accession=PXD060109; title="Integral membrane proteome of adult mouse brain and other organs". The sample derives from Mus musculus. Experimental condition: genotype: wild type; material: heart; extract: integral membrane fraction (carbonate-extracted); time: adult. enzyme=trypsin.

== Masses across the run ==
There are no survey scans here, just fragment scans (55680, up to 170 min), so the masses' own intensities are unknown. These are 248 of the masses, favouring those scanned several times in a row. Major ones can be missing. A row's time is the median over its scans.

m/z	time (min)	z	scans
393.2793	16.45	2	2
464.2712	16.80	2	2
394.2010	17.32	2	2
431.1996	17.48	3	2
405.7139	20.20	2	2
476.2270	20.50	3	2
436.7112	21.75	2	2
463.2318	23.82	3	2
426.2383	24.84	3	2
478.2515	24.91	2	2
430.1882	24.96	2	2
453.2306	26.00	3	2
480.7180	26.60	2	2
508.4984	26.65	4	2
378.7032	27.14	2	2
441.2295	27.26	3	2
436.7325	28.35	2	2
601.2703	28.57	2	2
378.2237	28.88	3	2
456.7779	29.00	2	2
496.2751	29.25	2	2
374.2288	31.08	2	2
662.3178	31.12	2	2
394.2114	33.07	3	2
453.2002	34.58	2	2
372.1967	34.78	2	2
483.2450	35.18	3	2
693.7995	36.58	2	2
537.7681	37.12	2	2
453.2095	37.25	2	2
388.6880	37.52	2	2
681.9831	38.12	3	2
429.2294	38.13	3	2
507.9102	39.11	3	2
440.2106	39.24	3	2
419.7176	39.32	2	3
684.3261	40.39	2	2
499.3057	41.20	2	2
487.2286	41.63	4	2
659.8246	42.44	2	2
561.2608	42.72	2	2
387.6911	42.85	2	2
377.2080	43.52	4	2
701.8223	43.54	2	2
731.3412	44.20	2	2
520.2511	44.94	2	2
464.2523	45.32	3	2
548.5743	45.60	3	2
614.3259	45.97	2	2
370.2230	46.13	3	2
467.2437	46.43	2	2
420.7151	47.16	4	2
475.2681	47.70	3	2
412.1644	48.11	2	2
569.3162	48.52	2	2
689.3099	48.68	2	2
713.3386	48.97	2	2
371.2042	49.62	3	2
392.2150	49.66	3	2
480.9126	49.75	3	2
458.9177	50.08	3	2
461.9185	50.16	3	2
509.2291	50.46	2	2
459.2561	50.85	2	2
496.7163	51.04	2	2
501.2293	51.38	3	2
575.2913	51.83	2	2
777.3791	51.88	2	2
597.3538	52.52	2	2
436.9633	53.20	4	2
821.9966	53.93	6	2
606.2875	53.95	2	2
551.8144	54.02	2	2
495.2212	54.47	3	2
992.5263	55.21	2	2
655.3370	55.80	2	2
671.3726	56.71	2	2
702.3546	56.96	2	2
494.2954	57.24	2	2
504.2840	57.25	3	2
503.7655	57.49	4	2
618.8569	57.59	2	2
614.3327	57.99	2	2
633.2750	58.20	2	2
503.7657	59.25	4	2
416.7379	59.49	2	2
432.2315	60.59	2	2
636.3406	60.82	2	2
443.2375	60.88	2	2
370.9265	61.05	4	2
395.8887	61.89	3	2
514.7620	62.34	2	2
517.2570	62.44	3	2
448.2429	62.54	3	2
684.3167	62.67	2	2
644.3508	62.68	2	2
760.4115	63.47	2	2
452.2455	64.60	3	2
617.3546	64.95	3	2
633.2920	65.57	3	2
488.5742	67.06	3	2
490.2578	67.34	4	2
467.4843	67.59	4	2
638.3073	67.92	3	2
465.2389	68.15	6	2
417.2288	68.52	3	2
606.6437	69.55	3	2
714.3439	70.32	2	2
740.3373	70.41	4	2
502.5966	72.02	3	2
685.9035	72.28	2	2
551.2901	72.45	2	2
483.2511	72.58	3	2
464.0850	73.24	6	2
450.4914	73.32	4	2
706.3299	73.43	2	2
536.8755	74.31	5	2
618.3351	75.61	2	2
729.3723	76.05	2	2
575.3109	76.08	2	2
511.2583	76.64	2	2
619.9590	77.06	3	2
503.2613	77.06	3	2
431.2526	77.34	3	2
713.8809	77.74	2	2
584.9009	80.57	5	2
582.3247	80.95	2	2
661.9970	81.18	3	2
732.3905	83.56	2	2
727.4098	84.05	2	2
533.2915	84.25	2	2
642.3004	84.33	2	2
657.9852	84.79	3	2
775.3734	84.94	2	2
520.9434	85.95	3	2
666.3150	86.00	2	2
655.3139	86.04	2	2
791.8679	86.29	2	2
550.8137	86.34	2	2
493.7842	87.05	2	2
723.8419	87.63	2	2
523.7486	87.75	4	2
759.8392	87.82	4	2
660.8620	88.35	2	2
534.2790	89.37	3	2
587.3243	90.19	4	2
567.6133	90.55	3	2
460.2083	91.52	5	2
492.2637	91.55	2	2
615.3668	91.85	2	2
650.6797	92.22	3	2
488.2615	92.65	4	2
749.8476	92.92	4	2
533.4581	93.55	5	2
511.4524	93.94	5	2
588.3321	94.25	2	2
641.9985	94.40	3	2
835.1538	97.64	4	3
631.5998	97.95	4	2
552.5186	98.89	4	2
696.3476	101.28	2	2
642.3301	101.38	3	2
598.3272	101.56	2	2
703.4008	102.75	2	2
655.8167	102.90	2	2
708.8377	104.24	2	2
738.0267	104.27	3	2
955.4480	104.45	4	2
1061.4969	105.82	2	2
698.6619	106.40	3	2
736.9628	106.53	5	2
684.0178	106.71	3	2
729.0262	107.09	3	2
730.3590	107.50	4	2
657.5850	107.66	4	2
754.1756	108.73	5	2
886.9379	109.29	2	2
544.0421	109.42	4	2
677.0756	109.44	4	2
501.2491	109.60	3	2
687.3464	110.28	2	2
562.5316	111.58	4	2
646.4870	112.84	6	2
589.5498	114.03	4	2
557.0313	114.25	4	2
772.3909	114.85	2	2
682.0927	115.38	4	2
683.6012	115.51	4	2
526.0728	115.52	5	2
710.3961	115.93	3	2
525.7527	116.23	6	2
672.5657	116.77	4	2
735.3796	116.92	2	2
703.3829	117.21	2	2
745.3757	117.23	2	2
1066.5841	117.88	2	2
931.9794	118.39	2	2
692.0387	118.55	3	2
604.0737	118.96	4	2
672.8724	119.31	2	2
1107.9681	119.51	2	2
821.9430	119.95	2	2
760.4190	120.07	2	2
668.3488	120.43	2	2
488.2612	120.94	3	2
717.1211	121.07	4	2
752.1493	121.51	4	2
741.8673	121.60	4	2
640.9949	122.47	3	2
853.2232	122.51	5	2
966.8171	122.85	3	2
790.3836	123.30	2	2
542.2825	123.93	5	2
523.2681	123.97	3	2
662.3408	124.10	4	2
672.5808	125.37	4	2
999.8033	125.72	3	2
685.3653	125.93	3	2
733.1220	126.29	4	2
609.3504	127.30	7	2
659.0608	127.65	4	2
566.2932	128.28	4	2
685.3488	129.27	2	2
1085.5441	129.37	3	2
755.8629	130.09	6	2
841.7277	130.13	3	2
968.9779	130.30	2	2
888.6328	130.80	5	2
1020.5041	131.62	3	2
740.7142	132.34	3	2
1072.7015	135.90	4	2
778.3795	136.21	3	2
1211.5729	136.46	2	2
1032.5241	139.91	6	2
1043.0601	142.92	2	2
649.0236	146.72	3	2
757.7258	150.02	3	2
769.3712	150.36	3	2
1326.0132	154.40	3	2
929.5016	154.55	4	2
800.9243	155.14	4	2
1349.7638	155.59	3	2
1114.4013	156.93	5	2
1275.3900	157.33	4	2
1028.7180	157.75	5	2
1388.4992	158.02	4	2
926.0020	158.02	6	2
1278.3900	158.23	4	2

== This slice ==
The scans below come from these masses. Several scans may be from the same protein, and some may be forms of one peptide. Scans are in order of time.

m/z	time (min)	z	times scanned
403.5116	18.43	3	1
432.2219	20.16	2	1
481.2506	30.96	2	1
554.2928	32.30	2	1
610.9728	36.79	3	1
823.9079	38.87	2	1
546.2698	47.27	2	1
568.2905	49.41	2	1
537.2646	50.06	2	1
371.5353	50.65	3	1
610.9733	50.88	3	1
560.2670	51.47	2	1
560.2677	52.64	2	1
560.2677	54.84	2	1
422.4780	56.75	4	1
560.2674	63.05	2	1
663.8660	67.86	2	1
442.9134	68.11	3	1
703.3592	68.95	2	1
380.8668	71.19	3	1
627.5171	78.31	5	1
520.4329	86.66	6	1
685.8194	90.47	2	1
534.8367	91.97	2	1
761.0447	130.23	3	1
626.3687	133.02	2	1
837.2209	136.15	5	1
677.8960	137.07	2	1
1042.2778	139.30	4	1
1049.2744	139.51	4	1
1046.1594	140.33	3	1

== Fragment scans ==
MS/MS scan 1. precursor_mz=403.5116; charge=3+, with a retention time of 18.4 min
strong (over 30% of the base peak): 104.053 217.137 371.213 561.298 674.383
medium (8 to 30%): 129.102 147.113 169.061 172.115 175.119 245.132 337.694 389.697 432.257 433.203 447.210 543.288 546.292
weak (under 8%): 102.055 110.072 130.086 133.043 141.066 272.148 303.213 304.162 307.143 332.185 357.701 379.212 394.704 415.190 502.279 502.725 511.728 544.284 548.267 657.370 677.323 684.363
Likeliest peptide: EGEDDRTVC(cam)K
Estimated probability: 0.90
Other candidates: -
From: Clusterin (Clu, Q06890)
Explained peaks: 102.055: a1; 129.102: y1-H2O; 130.086: y1-NH3; 133.043: imm. C(cam); 147.113: y1; 169.061: b2-H2O; 307.143: y2; 332.185: y5²⁺; 389.697: y6²⁺; 447.210: y7²⁺; 502.725: y8-H2O²⁺; 511.728: y8²⁺

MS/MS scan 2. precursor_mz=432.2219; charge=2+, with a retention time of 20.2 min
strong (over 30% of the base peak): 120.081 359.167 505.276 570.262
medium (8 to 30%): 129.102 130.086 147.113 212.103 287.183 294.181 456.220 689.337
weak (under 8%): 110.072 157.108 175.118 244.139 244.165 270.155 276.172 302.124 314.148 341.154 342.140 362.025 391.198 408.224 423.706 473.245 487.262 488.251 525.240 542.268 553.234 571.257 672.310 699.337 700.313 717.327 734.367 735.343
Likeliest peptide: RSDPNFK
Estimated probability: 0.99
Other candidates: -
From: Mitochondrial import receptor subunit TOM20 homolog (Tomm20, Q9DCC8)
Explained peaks: 120.081: imm. F; 129.102: y1-H2O; 130.086: y1-NH3; 147.113: y1; 212.103: int(PN); 244.139: b2; 276.172: y2-H2O; 294.181: y2; 341.154: b3-H2O; 342.140: b3-NH3; 359.167: b3; 391.198: y3-NH3; 408.224: y3; 423.706: prec-NH3²⁺; 456.220: b4; 488.251: y4-NH3; 505.276: y4; 542.268: a5; 553.234: b5-NH3; 570.262: b5; 689.337: a6; 717.327: b6

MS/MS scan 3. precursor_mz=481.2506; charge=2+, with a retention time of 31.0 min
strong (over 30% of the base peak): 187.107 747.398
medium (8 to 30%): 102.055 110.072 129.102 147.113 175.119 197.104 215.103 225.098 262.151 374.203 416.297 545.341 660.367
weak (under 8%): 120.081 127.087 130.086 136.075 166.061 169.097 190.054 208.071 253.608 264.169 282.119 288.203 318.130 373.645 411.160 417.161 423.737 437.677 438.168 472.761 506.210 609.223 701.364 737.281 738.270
Likeliest peptide: DVSDEKLR
Estimated probability: 0.99
Other candidates: -
From: Citrate synthase, mitochondrial (Cs, Q9CZU6)
Explained peaks: 102.055: imm. E; 175.119: y1; 187.107: a2; 215.103: b2; 264.169: y4-H2O²⁺; 288.203: y2; 374.203: y6²⁺; 416.297: y3; 417.161: b4; 423.737: y7²⁺; 545.341: y4; 660.367: y5; 747.398: y6

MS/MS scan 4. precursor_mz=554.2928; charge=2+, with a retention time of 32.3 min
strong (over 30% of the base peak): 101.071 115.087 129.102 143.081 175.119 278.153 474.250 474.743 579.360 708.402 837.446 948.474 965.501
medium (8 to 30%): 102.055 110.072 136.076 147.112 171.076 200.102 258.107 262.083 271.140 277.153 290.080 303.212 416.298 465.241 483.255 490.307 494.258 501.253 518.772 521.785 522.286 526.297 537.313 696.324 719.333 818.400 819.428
Likeliest peptide: AAQEEYIKR
Estimated probability: 0.99
Other candidates: -
From: Fructose-bisphosphate aldolase A (Aldoa, P05064)
Explained peaks: 101.071: imm. Q; 102.055: imm. E; 115.087: a2; 136.076: imm. Y; 143.081: b2; 175.119: y1; 200.102: int(AQ); 258.107: int(QE); 271.140: b3; 277.153: int(YI); 303.212: y2; 416.298: y3; 474.250: y7-H2O²⁺; 474.743: y7-NH3²⁺; 483.255: y7²⁺; 518.772: y8²⁺; 579.360: y4; 708.402: y5; 819.428: y6-H2O; 837.446: y6; 948.474: y7-NH3; 965.501: y7

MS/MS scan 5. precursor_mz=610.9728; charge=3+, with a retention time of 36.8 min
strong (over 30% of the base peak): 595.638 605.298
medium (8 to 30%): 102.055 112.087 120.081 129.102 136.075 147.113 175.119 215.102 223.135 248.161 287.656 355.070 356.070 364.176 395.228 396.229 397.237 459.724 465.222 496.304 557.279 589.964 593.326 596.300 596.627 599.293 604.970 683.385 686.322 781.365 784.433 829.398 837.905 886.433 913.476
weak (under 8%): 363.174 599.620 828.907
Likeliest peptide: RLQS(fo)IGTENTEENRR
Estimated probability: 0.80
Other candidates: -
From: Fructose-bisphosphate aldolase A (Aldoa, P05064), if the peptide is right
Explained peaks: 102.055: imm. E; 112.087: imm. R-NH3; 175.119: y1; 223.135: y3²⁺; 287.656: y4²⁺; 459.724: y7²⁺; 557.279: y4-NH3; 604.970: prec-H2O³⁺; 605.298: prec-NH3³⁺; 683.385: b6; 686.322: y5-NH3; 781.365: y13²⁺; 784.433: b7; 828.907: b14²⁺; 829.398: y14-NH3²⁺; 837.905: y14²⁺; 913.476: b8

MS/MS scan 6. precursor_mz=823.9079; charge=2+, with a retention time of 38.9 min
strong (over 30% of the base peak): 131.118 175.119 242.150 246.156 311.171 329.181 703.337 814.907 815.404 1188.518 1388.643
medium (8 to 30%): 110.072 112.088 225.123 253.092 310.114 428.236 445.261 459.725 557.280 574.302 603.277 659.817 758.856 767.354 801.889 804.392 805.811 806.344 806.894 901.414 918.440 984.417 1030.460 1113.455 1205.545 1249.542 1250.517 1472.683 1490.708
Likeliest peptide: LQSIGTENTEENRR
Estimated probability: 0.99
Other candidates: -
From: Fructose-bisphosphate aldolase A (Aldoa, P05064)
Explained peaks: 112.088: imm. R-NH3; 175.119: y1; 225.123: b2-NH3; 242.150: b2; 311.171: b3-H2O; 329.181: b3; 428.236: y3-NH3; 445.261: y3; 459.725: y7²⁺; 557.280: y4-NH3; 574.302: y4; 603.277: y10²⁺; 659.817: y11²⁺; 703.337: y5; 758.856: y13-NH3²⁺; 767.354: y13²⁺; 804.392: y6; 814.907: prec-H2O²⁺; 815.404: prec-NH3²⁺; 901.414: y7-NH3; 918.440: y7; 1030.460: y8-NH3; 1188.518: y10-NH3; 1205.545: y10; 1388.643: y12-NH3; 1472.683: b13

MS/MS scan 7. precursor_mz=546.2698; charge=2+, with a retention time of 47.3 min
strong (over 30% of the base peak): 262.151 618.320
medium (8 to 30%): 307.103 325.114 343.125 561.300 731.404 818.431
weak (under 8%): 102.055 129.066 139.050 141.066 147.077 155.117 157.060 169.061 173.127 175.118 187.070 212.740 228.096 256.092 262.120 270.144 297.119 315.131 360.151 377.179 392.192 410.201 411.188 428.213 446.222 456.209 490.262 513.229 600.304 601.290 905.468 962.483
Likeliest peptide: EGSSIGAIDSR
Estimated probability: 0.99
Other candidates: -
From: Citrate synthase, mitochondrial (Cs, Q9CZU6)
Explained peaks: 102.055: a1; 129.066: int(GA); 169.061: b2-H2O; 175.118: y1; 187.070: b2; 256.092: b3-H2O; 262.151: y2; 343.125: b4-H2O; 360.151: y3-NH3; 377.179: y3; 456.209: b5-H2O; 490.262: y4; 513.229: b6-H2O; 561.300: y5; 600.304: y6-H2O; 601.290: y6-NH3; 618.320: y6; 731.404: y7; 818.431: y8; 905.468: y9; 962.483: y10

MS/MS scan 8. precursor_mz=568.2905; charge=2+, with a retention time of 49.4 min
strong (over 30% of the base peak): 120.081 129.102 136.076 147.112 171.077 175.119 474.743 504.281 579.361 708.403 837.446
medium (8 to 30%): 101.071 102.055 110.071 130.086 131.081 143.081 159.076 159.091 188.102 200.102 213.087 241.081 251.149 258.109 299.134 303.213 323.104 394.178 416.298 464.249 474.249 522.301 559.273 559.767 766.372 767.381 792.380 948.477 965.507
Relative to scan 4, the neutral mass is about 28.00 Da heavier. Recurring here: scan 4's y1, y2, y3, y4, y5, y6 and y7. Shifted by that mass: scan 4's b2 to 171.077, b3 to 299.134.
Likeliest peptide: (fo)-AAQEEYIKR
Estimated probability: 0.85
Other candidates: -
From: Fructose-bisphosphate aldolase A (Aldoa, P05064)
Explained peaks: 101.071: imm. Q; 102.055: imm. E; 136.076: imm. Y; 143.081: a2; 171.077: b2; 175.119: y1; 200.102: int(AQ); 258.109: int(QE); 299.134: b3; 303.213: y2; 416.298: y3; 474.249: y7-H2O²⁺; 474.743: y7-NH3²⁺; 579.361: y4; 708.403: y5; 837.446: y6; 948.477: y7-NH3; 965.507: y7

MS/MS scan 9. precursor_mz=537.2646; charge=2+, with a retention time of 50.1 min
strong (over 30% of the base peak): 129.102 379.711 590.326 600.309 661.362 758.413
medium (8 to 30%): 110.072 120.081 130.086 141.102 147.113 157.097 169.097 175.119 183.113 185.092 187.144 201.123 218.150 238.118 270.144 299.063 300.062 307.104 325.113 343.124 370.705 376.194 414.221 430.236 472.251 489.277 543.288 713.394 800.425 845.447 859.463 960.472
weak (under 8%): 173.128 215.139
Against scan 7, this peptide measures about 18.01 Da lighter. The peaks in common include that scan's y1. Shifted by that mass: scan 7's y4 to 472.251, y5 to 543.288, y6 to 600.309, y7 to 713.394, y8 to 800.425.
Likeliest peptide: EGSSIGAID(-h2o)SR
Estimated probability: 0.60
Other candidates: EGSSIGAIDS(-h2o)R (confidence 0.25)
Positional isomers that this scan does not fully resolve.
From: Citrate synthase, mitochondrial (Cs, Q9CZU6)
Explained peaks (best match): 175.119: y1; 343.124: b4-H2O; 472.251: y4; 543.288: y5; 600.309: y6; 713.394: y7; 800.425: y8

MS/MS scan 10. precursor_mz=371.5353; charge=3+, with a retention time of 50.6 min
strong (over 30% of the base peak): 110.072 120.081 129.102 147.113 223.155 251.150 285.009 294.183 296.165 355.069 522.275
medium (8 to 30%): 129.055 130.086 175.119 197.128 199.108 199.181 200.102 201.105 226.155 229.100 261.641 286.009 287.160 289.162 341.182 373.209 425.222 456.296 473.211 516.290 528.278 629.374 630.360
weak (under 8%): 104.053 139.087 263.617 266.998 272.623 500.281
Likeliest peptide: HLPKDPMFK
Estimated probability: 0.99
Other candidates: -
From: Citrate synthase, mitochondrial (Cs, Q9CZU6)
Explained peaks: 104.053: imm. M; 110.072: imm. H; 120.081: imm. F; 129.102: y1-H2O; 130.086: y1-NH3; 147.113: y1; 201.105: int(PM-CO); 223.155: a2; 226.155: int(PK); 229.100: int(PM); 251.150: b2; 261.641: y4²⁺; 287.160: b5-H2O²⁺; 294.183: y2; 296.165: b5²⁺; 341.182: int(PKD); 425.222: y3; 522.275: y4

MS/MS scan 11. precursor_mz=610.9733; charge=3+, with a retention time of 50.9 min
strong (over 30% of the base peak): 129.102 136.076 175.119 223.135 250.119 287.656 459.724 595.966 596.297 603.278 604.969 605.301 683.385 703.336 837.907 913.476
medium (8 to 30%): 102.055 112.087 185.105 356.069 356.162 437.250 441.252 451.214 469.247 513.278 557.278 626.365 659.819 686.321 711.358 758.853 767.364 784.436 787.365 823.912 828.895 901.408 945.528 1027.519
Likeliest peptide: (fo)-RLQSIGTENTEENRR
Estimated probability: 0.50
Other candidates: RLQS(fo)IGTENTEENRR (confidence 0.30)
Positional isomers that this scan does not fully resolve.
From: Fructose-bisphosphate aldolase A (Aldoa, P05064), if the peptide is right
Explained peaks (best match): 102.055: imm. E; 112.087: imm. R-NH3; 175.119: y1; 185.105: b1; 223.135: y3²⁺; 287.656: y4²⁺; 451.214: y7-NH3²⁺; 459.724: y7²⁺; 513.278: b4; 557.278: y4-NH3; 603.278: y10²⁺; 604.969: prec-H2O³⁺; 605.301: prec-NH3³⁺; 626.365: b5; 659.819: y11²⁺; 683.385: b6; 686.321: y5-NH3; 703.336: y5; 758.853: y13-NH3²⁺; 767.364: y13²⁺; 784.436: b7; 787.365: y6-NH3; 823.912: y14²⁺; 828.895: b14²⁺; 901.408: y7-NH3; 913.476: b8; 1027.519: b9

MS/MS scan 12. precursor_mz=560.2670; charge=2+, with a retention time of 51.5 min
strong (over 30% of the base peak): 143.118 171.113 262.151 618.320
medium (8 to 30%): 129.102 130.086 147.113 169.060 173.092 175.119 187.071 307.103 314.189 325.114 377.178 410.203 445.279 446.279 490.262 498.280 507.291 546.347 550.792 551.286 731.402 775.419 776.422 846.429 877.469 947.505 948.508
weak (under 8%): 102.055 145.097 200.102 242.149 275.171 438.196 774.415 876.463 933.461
Relative to scan 7, the neutral mass is about 27.99 Da heavier. Recurring here: that scan's b2, y1, y2, y3, y4, y6 and y7. Moved by the same mass: that scan's y8 to 846.429, y9 to 933.461.
Likeliest peptide: EGSS(fo)IGAIDSR
Estimated probability: 0.90
Other candidates: -
From: Citrate synthase, mitochondrial (Cs, Q9CZU6)
Explained peaks: 102.055: a1; 169.060: b2-H2O; 175.119: y1; 187.071: b2; 242.149: int(IGA); 262.151: y2; 377.178: y3; 490.262: y4; 618.320: y6; 731.402: y7; 846.429: y8; 933.461: y9

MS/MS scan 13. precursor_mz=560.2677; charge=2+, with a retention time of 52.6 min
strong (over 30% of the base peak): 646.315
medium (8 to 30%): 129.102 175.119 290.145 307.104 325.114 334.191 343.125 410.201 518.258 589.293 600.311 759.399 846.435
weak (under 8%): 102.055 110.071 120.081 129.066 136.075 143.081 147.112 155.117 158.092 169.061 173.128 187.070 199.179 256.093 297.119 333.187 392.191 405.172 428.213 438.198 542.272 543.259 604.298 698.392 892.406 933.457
The same precursor as scan 12. A modification may sit on another residue here, which would move the fragments between the two sites. The peaks in common include that scan's b2, y1, y8 and y9.
Likeliest peptide: EGSSIGAIDS(fo)R
Estimated probability: 0.90
Other candidates: -
From: Citrate synthase, mitochondrial (Cs, Q9CZU6)
Explained peaks: 102.055: a1; 129.066: int(GA); 158.092: y1-NH3; 169.061: b2-H2O; 175.119: y1; 187.070: b2; 256.093: b3-H2O; 290.145: y2; 343.125: b4-H2O; 405.172: y3; 518.258: y4; 589.293: y5; 646.315: y6; 759.399: y7; 846.435: y8; 933.457: y9

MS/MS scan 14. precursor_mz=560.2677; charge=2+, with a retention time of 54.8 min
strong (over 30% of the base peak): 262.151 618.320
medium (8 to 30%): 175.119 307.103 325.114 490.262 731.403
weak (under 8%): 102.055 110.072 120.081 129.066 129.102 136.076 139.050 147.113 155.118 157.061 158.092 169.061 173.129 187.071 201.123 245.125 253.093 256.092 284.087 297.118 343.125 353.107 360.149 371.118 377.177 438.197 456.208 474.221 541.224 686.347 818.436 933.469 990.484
Same precursor as scan 13, but 2 min later. A modification may sit on another residue here, which would move the fragments between the two sites. Shared peaks include that scan's b2, y1 and y9.
Likeliest peptide: EGS(fo)SIGAIDSR
Estimated probability: 0.90
Other candidates: -
From: Citrate synthase, mitochondrial (Cs, Q9CZU6)
Explained peaks: 102.055: a1; 129.066: int(GA); 158.092: y1-NH3; 169.061: b2-H2O; 173.129: int(SI-CO); 175.119: y1; 187.071: b2; 201.123: int(SI); 245.125: y2-NH3; 262.151: y2; 284.087: b3-H2O; 360.149: y3-NH3; 371.118: b4-H2O; 377.177: y3; 490.262: y4; 541.224: b6-H2O; 618.320: y6; 731.403: y7; 818.436: y8; 933.469: y9; 990.484: y10

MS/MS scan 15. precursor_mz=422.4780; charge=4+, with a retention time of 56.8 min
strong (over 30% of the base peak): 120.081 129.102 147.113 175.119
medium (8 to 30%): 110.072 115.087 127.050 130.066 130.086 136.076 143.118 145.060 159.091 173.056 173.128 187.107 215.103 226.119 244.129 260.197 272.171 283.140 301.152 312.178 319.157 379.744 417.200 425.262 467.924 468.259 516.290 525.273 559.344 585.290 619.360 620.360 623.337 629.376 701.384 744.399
Likeliest peptide: LGDGVDKDEAKAEVLK
Estimated probability: 0.90
Other candidates: -
From: Cytochrome c oxidase assembly factor 7 (Coa7, Q921H9)
Explained peaks: 129.102: y1-H2O; 130.086: y1-NH3; 143.118: a2; 147.113: y1; 260.197: y2; 379.744: y7²⁺; 467.924: y13³⁺; 468.259: y13³⁺ iso1; 525.273: y15³⁺; 559.344: y5; 623.337: y11²⁺; 701.384: y13²⁺

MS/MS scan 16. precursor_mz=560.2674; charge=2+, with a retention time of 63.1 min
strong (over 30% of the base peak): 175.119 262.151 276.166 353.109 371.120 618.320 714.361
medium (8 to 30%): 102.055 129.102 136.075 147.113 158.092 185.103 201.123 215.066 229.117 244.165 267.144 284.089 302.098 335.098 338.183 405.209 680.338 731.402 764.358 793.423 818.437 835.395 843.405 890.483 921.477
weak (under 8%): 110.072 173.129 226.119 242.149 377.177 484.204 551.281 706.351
The same precursor as scan 14, but 8 min later. A modification may sit on another residue here, which would move the fragments between the two sites. Shared peaks include scan 14's y1, y2, y3, y6, y7 and y8.
Likeliest peptide: (fo)-EGSSIGAIDSR
Estimated probability: 0.80
Other candidates: -
From: Citrate synthase, mitochondrial (Cs, Q9CZU6), if the peptide is right
Explained peaks: 102.055: imm. E; 158.092: y1-NH3; 173.129: int(SI-CO); 175.119: y1; 201.123: int(SI); 215.066: b2; 229.117: int(ID); 242.149: int(IGA); 262.151: y2; 284.089: b3-H2O; 302.098: b3; 371.120: b4-H2O; 377.177: y3; 484.204: b5-H2O; 618.320: y6; 731.402: y7; 818.437: y8

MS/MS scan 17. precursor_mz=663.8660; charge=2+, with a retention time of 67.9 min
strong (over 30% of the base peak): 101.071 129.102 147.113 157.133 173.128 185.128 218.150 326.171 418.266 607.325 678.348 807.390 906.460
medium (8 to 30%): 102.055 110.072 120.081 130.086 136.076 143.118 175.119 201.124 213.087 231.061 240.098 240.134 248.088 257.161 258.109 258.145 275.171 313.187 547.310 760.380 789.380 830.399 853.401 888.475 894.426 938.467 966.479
Likeliest peptide: LPDLKDAEAVQK
Estimated probability: 0.99
Other candidates: -
From: Mitochondrial import receptor subunit TOM20 homolog (Tomm20, Q9DCC8)
Explained peaks: 101.071: imm. Q; 102.055: imm. E; 129.102: y1-H2O; 130.086: y1-NH3; 147.113: y1; 257.161: y2-H2O; 258.145: y2-NH3; 275.171: y2; 326.171: b3; 607.325: y11²⁺; 760.380: y7; 888.475: y8
Likely also present: LAQQEKQEQVEMESLAK (3+), giving 185.128: b2; 218.150: y2; 313.187: b3; 418.266: y4; 547.310: y5; 678.348: y6; 807.390: y7; 906.460: y8

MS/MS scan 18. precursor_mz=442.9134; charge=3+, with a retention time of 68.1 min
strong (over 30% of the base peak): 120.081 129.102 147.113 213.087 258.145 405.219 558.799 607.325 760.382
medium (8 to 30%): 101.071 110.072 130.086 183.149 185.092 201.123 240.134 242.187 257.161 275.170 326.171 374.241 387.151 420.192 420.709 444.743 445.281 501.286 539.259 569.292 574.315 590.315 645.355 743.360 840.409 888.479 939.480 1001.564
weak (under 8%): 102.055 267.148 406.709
Same neutral mass as scan 17, at another charge and at about the same time. Recurring here: scan 17's b3, y1, y2, y7, y8 and y11²⁺.
Likeliest peptide: LPDLKDAEAVQK
Estimated probability: 0.99
Other candidates: -
From: Mitochondrial import receptor subunit TOM20 homolog (Tomm20, Q9DCC8)
Explained peaks: 101.071: imm. Q; 102.055: imm. E; 129.102: y1-H2O; 130.086: y1-NH3; 147.113: y1; 183.149: a2; 185.092: int(PD-CO); 213.087: int(PD); 242.187: int(LK); 257.161: y2-H2O; 258.145: y2-NH3; 275.170: y2; 326.171: b3; 374.241: y3; 387.151: int(DAEA); 405.219: y11³⁺; 444.743: y8²⁺; 445.281: y4; 501.286: y9²⁺; 558.799: y10²⁺; 569.292: int(PDLKD); 574.315: y5; 607.325: y11²⁺; 645.355: y6; 743.360: y7-NH3; 760.382: y7; 888.479: y8; 1001.564: y9

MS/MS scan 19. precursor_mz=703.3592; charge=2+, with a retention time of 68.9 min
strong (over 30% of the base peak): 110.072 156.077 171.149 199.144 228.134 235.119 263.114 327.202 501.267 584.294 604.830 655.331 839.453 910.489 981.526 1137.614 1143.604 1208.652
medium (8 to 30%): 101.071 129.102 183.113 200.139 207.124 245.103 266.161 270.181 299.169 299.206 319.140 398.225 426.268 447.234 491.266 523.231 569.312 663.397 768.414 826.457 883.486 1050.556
Likeliest peptide: (fo)-PHPYPALTPEQK
Estimated probability: 0.30
Other candidates: -
From: Fructose-bisphosphate aldolase A (Aldoa, P05064), if the peptide is right
Explained peaks: 101.071: imm. Q; 110.072: imm. H; 129.102: y1-H2O; 235.119: a2; 245.103: b2-H2O; 263.114: b2; 501.267: y4; 523.231: b4; 883.486: y8; 1143.604: y10

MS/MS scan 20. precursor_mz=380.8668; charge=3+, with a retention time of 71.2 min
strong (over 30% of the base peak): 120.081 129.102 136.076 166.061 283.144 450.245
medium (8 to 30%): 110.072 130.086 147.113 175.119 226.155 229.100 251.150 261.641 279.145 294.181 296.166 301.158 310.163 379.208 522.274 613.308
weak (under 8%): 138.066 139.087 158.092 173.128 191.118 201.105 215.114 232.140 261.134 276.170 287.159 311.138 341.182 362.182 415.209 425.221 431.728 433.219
Against scan 10, this peptide measures about 27.99 Da heavier. The peaks in common include that scan's y1, y2, y3, y4 and y4²⁺. Shifted by that mass, divided by the ion's charge: that scan's b2 to 279.145, b5²⁺ to 310.163.
Likeliest peptide: (fo)-HLPKDPMFK
Estimated probability: 0.80
Other candidates: -
From: Citrate synthase, mitochondrial (Cs, Q9CZU6), if the peptide is right
Explained peaks: 110.072: imm. H; 120.081: imm. F; 129.102: y1-H2O; 130.086: y1-NH3; 138.066: a1; 147.113: y1; 166.061: b1; 201.105: int(PM-CO); 226.155: int(PK); 229.100: int(PM); 251.150: a2; 261.134: b2-H2O; 261.641: y4²⁺; 276.170: y2-H2O; 279.145: b2; 294.181: y2; 301.158: b5-H2O²⁺; 310.163: b5²⁺; 341.182: int(PKD); 415.209: b7-H2O²⁺; 425.221: y3; 431.728: y7²⁺; 522.274: y4

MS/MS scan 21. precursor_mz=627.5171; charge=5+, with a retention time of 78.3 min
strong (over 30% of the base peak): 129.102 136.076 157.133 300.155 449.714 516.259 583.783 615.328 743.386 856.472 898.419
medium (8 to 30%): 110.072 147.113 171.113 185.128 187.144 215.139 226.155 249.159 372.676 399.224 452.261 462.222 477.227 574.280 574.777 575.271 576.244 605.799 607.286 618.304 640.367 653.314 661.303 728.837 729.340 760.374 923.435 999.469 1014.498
Likeliest peptide: ALSDHHVYLEGTLLKPNM(ox)VTPGHAC(cam)TQK
Estimated probability: 0.90
Other candidates: -
From: Fructose-bisphosphate aldolase A (Aldoa, P05064)
Explained peaks: 110.072: imm. H; 129.102: y1-H2O; 136.076: imm. Y; 147.113: y1; 157.133: a2; 185.128: b2; 187.144: int(TL-CO); 215.139: int(TL); 226.155: int(KP); 300.155: int(LEG); 372.676: y6²⁺; 449.714: y8²⁺; 462.222: b8²⁺; 574.280: b10-H2O²⁺; 574.777: b10-H2O²⁺ iso1; 607.286: y5; 653.314: b12-H2O²⁺; 661.303: b6; 728.837: y13²⁺; 729.340: y13²⁺ iso1; 760.374: b7; 898.419: y8; 923.435: b8; 999.469: y9

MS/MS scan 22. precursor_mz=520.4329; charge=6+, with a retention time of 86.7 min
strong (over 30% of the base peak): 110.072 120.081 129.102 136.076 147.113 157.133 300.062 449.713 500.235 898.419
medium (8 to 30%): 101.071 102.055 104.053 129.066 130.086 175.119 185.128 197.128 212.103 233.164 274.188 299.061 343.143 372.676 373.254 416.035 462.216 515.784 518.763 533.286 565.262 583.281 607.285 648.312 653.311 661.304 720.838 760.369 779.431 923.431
Relative to scan 21, the neutral mass is about 16.00 Da lighter. The peaks in common include scan 21's b7, b8, b8²⁺, y1, y5, y6²⁺, y8 and y8²⁺. Shifted by that mass, divided by the ion's charge: scan 21's y13²⁺ to 720.838.
Likeliest peptide: ALSDHHVYLEGTLLKPNMVTPGHAC(cam)TQK
Estimated probability: 0.90
Other candidates: -
From: Fructose-bisphosphate aldolase A (Aldoa, P05064)
Explained peaks: 101.071: imm. Q; 102.055: imm. E; 104.053: imm. M; 110.072: imm. H; 129.102: y1-H2O; 130.086: y1-NH3; 136.076: imm. Y; 147.113: y1; 157.133: a2; 185.128: b2; 212.103: int(PN); 343.143: int(PNM); 372.676: y6²⁺; 449.713: y8²⁺; 462.216: b8²⁺; 500.235: y9²⁺; 518.763: b9²⁺; 583.281: b10²⁺; 607.285: y5; 653.311: b12-H2O²⁺; 661.304: b6; 720.838: y13²⁺; 760.369: b7; 898.419: y8; 923.431: b8

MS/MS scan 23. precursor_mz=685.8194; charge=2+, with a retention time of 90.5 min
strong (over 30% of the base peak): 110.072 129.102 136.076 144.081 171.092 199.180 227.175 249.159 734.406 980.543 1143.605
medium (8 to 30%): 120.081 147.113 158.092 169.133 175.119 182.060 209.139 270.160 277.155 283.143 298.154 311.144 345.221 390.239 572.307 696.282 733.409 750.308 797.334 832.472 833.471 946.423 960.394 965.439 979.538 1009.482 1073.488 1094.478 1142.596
Likeliest peptide: IYEDC(cam)MDLIAK
Estimated probability: 0.60
Other candidates: -
From: Citrate synthase, mitochondrial (Cs, Q9CZU6), if the peptide is right
Explained peaks: 129.102: y1-H2O; 136.076: imm. Y; 147.113: y1; 249.159: a2; 277.155: b2; 965.439: y8; 1094.478: y9

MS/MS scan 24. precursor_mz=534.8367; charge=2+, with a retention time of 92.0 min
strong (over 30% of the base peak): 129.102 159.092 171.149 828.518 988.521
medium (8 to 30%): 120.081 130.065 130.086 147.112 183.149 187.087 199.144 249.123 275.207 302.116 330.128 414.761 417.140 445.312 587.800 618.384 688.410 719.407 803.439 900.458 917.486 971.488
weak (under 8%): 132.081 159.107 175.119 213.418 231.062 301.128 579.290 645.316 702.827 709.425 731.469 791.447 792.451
Likeliest peptide: unidentified

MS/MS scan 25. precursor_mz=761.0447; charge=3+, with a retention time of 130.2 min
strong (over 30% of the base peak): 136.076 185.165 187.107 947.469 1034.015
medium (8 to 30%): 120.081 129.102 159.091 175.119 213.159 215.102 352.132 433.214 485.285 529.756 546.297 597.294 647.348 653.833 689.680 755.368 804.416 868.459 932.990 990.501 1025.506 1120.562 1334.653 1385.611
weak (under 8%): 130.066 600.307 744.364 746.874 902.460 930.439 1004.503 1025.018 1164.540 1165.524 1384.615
Compared with scan 3, the neutral mass is about 1319.63 Da heavier. Shared peaks include scan 3's b2 and y1. Shifted by that mass, divided by the ion's charge: that scan's y6²⁺ to 1034.015 (y17²⁺ here).
Likeliest peptide: DVSDEKLRDYIWNTLNSGR
Estimated probability: 0.99
Other candidates: -
From: Citrate synthase, mitochondrial (Cs, Q9CZU6)
Explained peaks: 136.076: imm. Y; 159.091: imm. W; 175.119: y1; 187.107: a2; 215.102: b2; 433.214: y4; 529.756: b9²⁺; 546.297: y5; 647.348: y6; 689.680: y17³⁺; 744.364: y7-NH3; 755.368: prec-NH3³⁺; 804.416: y13²⁺; 868.459: y14²⁺; 930.439: y8-NH3; 932.990: y15²⁺; 947.469: y8; 990.501: y16²⁺; 1025.018: y17-H2O²⁺; 1025.506: b17²⁺; 1034.015: y17²⁺; 1334.653: b11

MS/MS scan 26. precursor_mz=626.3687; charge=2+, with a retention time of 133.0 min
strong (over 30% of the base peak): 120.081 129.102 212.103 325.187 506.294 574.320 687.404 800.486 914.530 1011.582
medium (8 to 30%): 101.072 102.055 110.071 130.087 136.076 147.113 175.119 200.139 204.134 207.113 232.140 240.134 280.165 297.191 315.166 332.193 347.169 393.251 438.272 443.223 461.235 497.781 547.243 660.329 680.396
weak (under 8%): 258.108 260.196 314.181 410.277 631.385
Likeliest peptide: (fo)-IVPNILLEQGK
Estimated probability: 0.85
Other candidates: -
From: Citrate synthase, mitochondrial (Cs, Q9CZU6)
Explained peaks: 101.072: imm. Q; 102.055: imm. E; 129.102: y1-H2O; 130.087: y1-NH3; 147.113: y1; 204.134: y2; 212.103: int(PN); 258.108: int(EQ); 314.181: y3-H2O; 315.166: y3-NH3; 325.187: int(PNI); 332.193: y3; 438.272: int(PNIL); 443.223: y4-H2O; 461.235: y4; 497.781: y9-NH3²⁺; 506.294: y9²⁺; 574.320: y5; 680.396: int(PNILLE); 687.404: y6; 800.486: y7; 914.530: y8; 1011.582: y9

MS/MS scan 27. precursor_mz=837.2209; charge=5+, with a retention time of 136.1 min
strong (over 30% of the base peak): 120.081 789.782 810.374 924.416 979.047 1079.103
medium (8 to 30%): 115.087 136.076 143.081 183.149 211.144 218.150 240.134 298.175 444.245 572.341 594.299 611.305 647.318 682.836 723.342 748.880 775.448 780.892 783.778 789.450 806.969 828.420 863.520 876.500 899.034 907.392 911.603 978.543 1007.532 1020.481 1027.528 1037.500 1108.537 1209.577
Likeliest peptide: AALPSHVVTMLDNFPTNLHPM(ox)SQLSAAITALNSESNFAR
Estimated probability: 0.90
Other candidates: -
From: Citrate synthase, mitochondrial (Cs, Q9CZU6)
Explained peaks: 115.087: a2; 120.081: imm. F; 143.081: b2; 183.149: int(LP-CO); 211.144: int(LP); 298.175: int(LPS); 594.299: y5; 723.342: y6; 748.880: b14²⁺; 775.448: b8; 810.374: y7; 876.500: b9; 907.392: y8-NH3; 924.416: y8; 1007.532: b10; 1020.481: y9-NH3; 1037.500: y9; 1108.537: y10; 1209.577: y11

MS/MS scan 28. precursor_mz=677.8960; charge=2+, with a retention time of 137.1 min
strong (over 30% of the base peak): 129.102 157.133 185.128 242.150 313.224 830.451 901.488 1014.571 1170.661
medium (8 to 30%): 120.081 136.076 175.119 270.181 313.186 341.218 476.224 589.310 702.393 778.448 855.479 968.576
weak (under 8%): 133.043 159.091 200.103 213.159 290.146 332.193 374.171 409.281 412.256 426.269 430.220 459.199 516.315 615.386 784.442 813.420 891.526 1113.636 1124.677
Likeliest peptide: ALGVLAQLIWS(fo)R
Estimated probability: 0.90
Other candidates: -
From: Citrate synthase, mitochondrial (Cs, Q9CZU6)
Explained peaks: 157.133: a2; 159.091: imm. W; 175.119: y1; 185.128: b2; 200.103: int(AQ); 213.159: int(VL); 242.150: b3; 270.181: int(LGV); 290.146: y2; 313.186: int(LAQ); 313.224: a4; 341.218: b4; 412.256: int(VLAQ); 426.269: int(LAQL); 459.199: y3-NH3; 476.224: y3; 589.310: y4; 702.393: y5; 813.420: y6-NH3; 830.451: y6; 901.488: y7; 1014.571: y8; 1113.636: y9; 1170.661: y10

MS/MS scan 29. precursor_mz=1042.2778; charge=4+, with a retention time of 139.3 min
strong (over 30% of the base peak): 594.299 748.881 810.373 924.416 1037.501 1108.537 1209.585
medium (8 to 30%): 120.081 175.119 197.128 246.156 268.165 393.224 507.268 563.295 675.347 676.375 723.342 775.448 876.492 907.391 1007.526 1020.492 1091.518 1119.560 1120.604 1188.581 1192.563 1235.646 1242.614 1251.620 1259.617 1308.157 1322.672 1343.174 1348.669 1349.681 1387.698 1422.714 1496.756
Against scan 27, this peptide measures about 15.99 Da lighter. Shared peaks include that scan's b14²⁺, y5, y6, y7, y8, y9, y10 and y11.
Likeliest peptide: AALPSHVVTMLDNFPTNLHPMSQLSAAITALNSESNFAR
Estimated probability: 0.99
Other candidates: -
From: Citrate synthase, mitochondrial (Cs, Q9CZU6)
Explained peaks: 120.081: imm. F; 175.119: y1; 246.156: y2; 393.224: y3; 507.268: y4; 563.295: int(PTNLH); 594.299: y5; 675.347: b13²⁺; 676.375: b7; 723.342: y6; 748.881: b14²⁺; 775.448: b8; 810.373: y7; 876.492: b9; 907.391: y8-NH3; 924.416: y8; 1007.526: b10; 1037.501: y9; 1091.518: y10-NH3; 1108.537: y10; 1192.563: y11-NH3; 1209.585: y11; 1235.646: b12; 1242.614: b23-H2O²⁺; 1251.620: b23²⁺; 1308.157: b24²⁺; 1322.672: y12; 1349.681: b13; 1422.714: b27²⁺; 1496.756: b14

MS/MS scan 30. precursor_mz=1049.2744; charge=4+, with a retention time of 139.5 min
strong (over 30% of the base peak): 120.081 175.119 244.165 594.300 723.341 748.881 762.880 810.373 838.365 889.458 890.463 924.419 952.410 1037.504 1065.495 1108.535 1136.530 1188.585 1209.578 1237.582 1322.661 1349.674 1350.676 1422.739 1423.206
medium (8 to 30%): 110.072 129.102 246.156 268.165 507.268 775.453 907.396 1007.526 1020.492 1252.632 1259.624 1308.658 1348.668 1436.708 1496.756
Likeliest peptide: AALPSHVVTMLDNFPTNLHPMS(fo)QLSAAITALNSESNFAR
Estimated probability: 0.15
Other candidates: AALPSHVVTMLDNFPTNLHPMSQLS(fo)AAITALNSESNFAR (confidence 0.15); AALPSHVVTMLDNFPT(fo)NLHPMSQLSAAITALNSESNFAR (confidence 0.05)
Positional isomers that this scan does not fully resolve.
From: Citrate synthase, mitochondrial (Cs, Q9CZU6), if the peptide is right
Explained peaks (best match): 110.072: imm. H; 120.081: imm. F; 175.119: y1; 246.156: y2; 507.268: y4; 594.300: y5; 723.341: y6; 748.881: b14²⁺; 775.453: b8; 810.373: y7; 907.396: y8-NH3; 924.419: y8; 1007.526: b10; 1037.504: y9; 1108.535: y10; 1209.578: y11; 1322.661: y12; 1349.674: b13; 1350.676: b13 iso1; 1423.206: y26²⁺; 1436.708: b27²⁺; 1496.756: b14

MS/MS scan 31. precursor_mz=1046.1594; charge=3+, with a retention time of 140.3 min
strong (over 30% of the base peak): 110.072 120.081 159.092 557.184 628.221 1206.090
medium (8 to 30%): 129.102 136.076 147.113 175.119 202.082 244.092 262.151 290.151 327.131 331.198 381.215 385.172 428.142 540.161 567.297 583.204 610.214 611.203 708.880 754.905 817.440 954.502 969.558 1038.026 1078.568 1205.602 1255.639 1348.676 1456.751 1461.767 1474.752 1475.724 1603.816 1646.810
Likeliest peptide: none found

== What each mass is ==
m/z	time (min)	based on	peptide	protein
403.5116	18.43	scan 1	EGEDDRTVC(cam)K	Clu
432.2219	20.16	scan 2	RSDPNFK	Tomm20
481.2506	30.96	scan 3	DVSDEKLR	Cs
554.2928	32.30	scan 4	AAQEEYIKR	Aldoa
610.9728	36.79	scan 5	RLQS(fo)IGTENTEENRR (uncertain)	Aldoa, if the peptide is right
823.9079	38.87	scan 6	LQSIGTENTEENRR	Aldoa
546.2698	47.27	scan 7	EGSSIGAIDSR	Cs
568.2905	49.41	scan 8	(fo)-AAQEEYIKR	Aldoa
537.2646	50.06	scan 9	EGSSIGAID(-h2o)SR (site uncertain)	Cs
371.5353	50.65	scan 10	HLPKDPMFK	Cs
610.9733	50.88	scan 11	(fo)-RLQSIGTENTEENRR (only a guess)	Aldoa, if the peptide is right
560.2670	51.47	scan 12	EGSS(fo)IGAIDSR	Cs
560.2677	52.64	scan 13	EGSSIGAIDS(fo)R	Cs
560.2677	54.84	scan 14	EGS(fo)SIGAIDSR	Cs
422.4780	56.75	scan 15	LGDGVDKDEAKAEVLK	Coa7
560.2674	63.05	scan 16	(fo)-EGSSIGAIDSR (uncertain)	Cs, if the peptide is right
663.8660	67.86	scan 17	LPDLKDAEAVQK	Tomm20
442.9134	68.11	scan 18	LPDLKDAEAVQK	Tomm20
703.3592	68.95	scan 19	(fo)-PHPYPALTPEQK (only a guess)	Aldoa, if the peptide is right
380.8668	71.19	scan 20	(fo)-HLPKDPMFK (uncertain)	Cs, if the peptide is right
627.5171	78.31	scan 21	ALSDHHVYLEGTLLKPNM(ox)VTPGHAC(cam)TQK	Aldoa
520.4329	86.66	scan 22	ALSDHHVYLEGTLLKPNMVTPGHAC(cam)TQK	Aldoa
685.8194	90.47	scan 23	IYEDC(cam)MDLIAK (uncertain)	Cs, if the peptide is right
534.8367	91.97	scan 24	unlabelled	-
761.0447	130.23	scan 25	DVSDEKLRDYIWNTLNSGR	Cs
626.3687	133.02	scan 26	(fo)-IVPNILLEQGK	Cs
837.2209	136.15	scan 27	AALPSHVVTMLDNFPTNLHPM(ox)SQLSAAITALNSESNFAR	Cs
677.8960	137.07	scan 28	ALGVLAQLIWS(fo)R	Cs
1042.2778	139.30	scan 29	AALPSHVVTMLDNFPTNLHPMSQLSAAITALNSESNFAR	Cs
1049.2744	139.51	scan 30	AALPSHVVTMLDNFPTNLHPMS(fo)QLSAAITALNSESNFAR (only a guess)	Cs, if the peptide is right
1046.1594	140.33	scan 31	unlabelled	-

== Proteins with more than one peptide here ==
- Scans 2, 17 and 18: 2 peptides of Mitochondrial import receptor subunit TOM20 homolog (Tomm20, Q9DCC8). These scans cover residues 29-35 and 57-68 of its 145 residues.
- Scans 3, 7, 9, 10, 12, 13, 14, 25, 26, 27, 28 and 29: 7 peptides of Citrate synthase, mitochondrial (Cs, Q9CZU6). These scans cover residues 145-183, 223-233, 322-340, 367-375, 383-393 and 429-440 of its 464 residues. Scans 16, 20, 23 and 30 may belong here too.
- Scans 4, 6, 8, 21 and 22: 3 peptides of Fructose-bisphosphate aldolase A (Aldoa, P05064). These scans cover residues 44-57, 216-243 and 323-331 of its 364 residues. Scans 5, 11 and 19 may belong here too.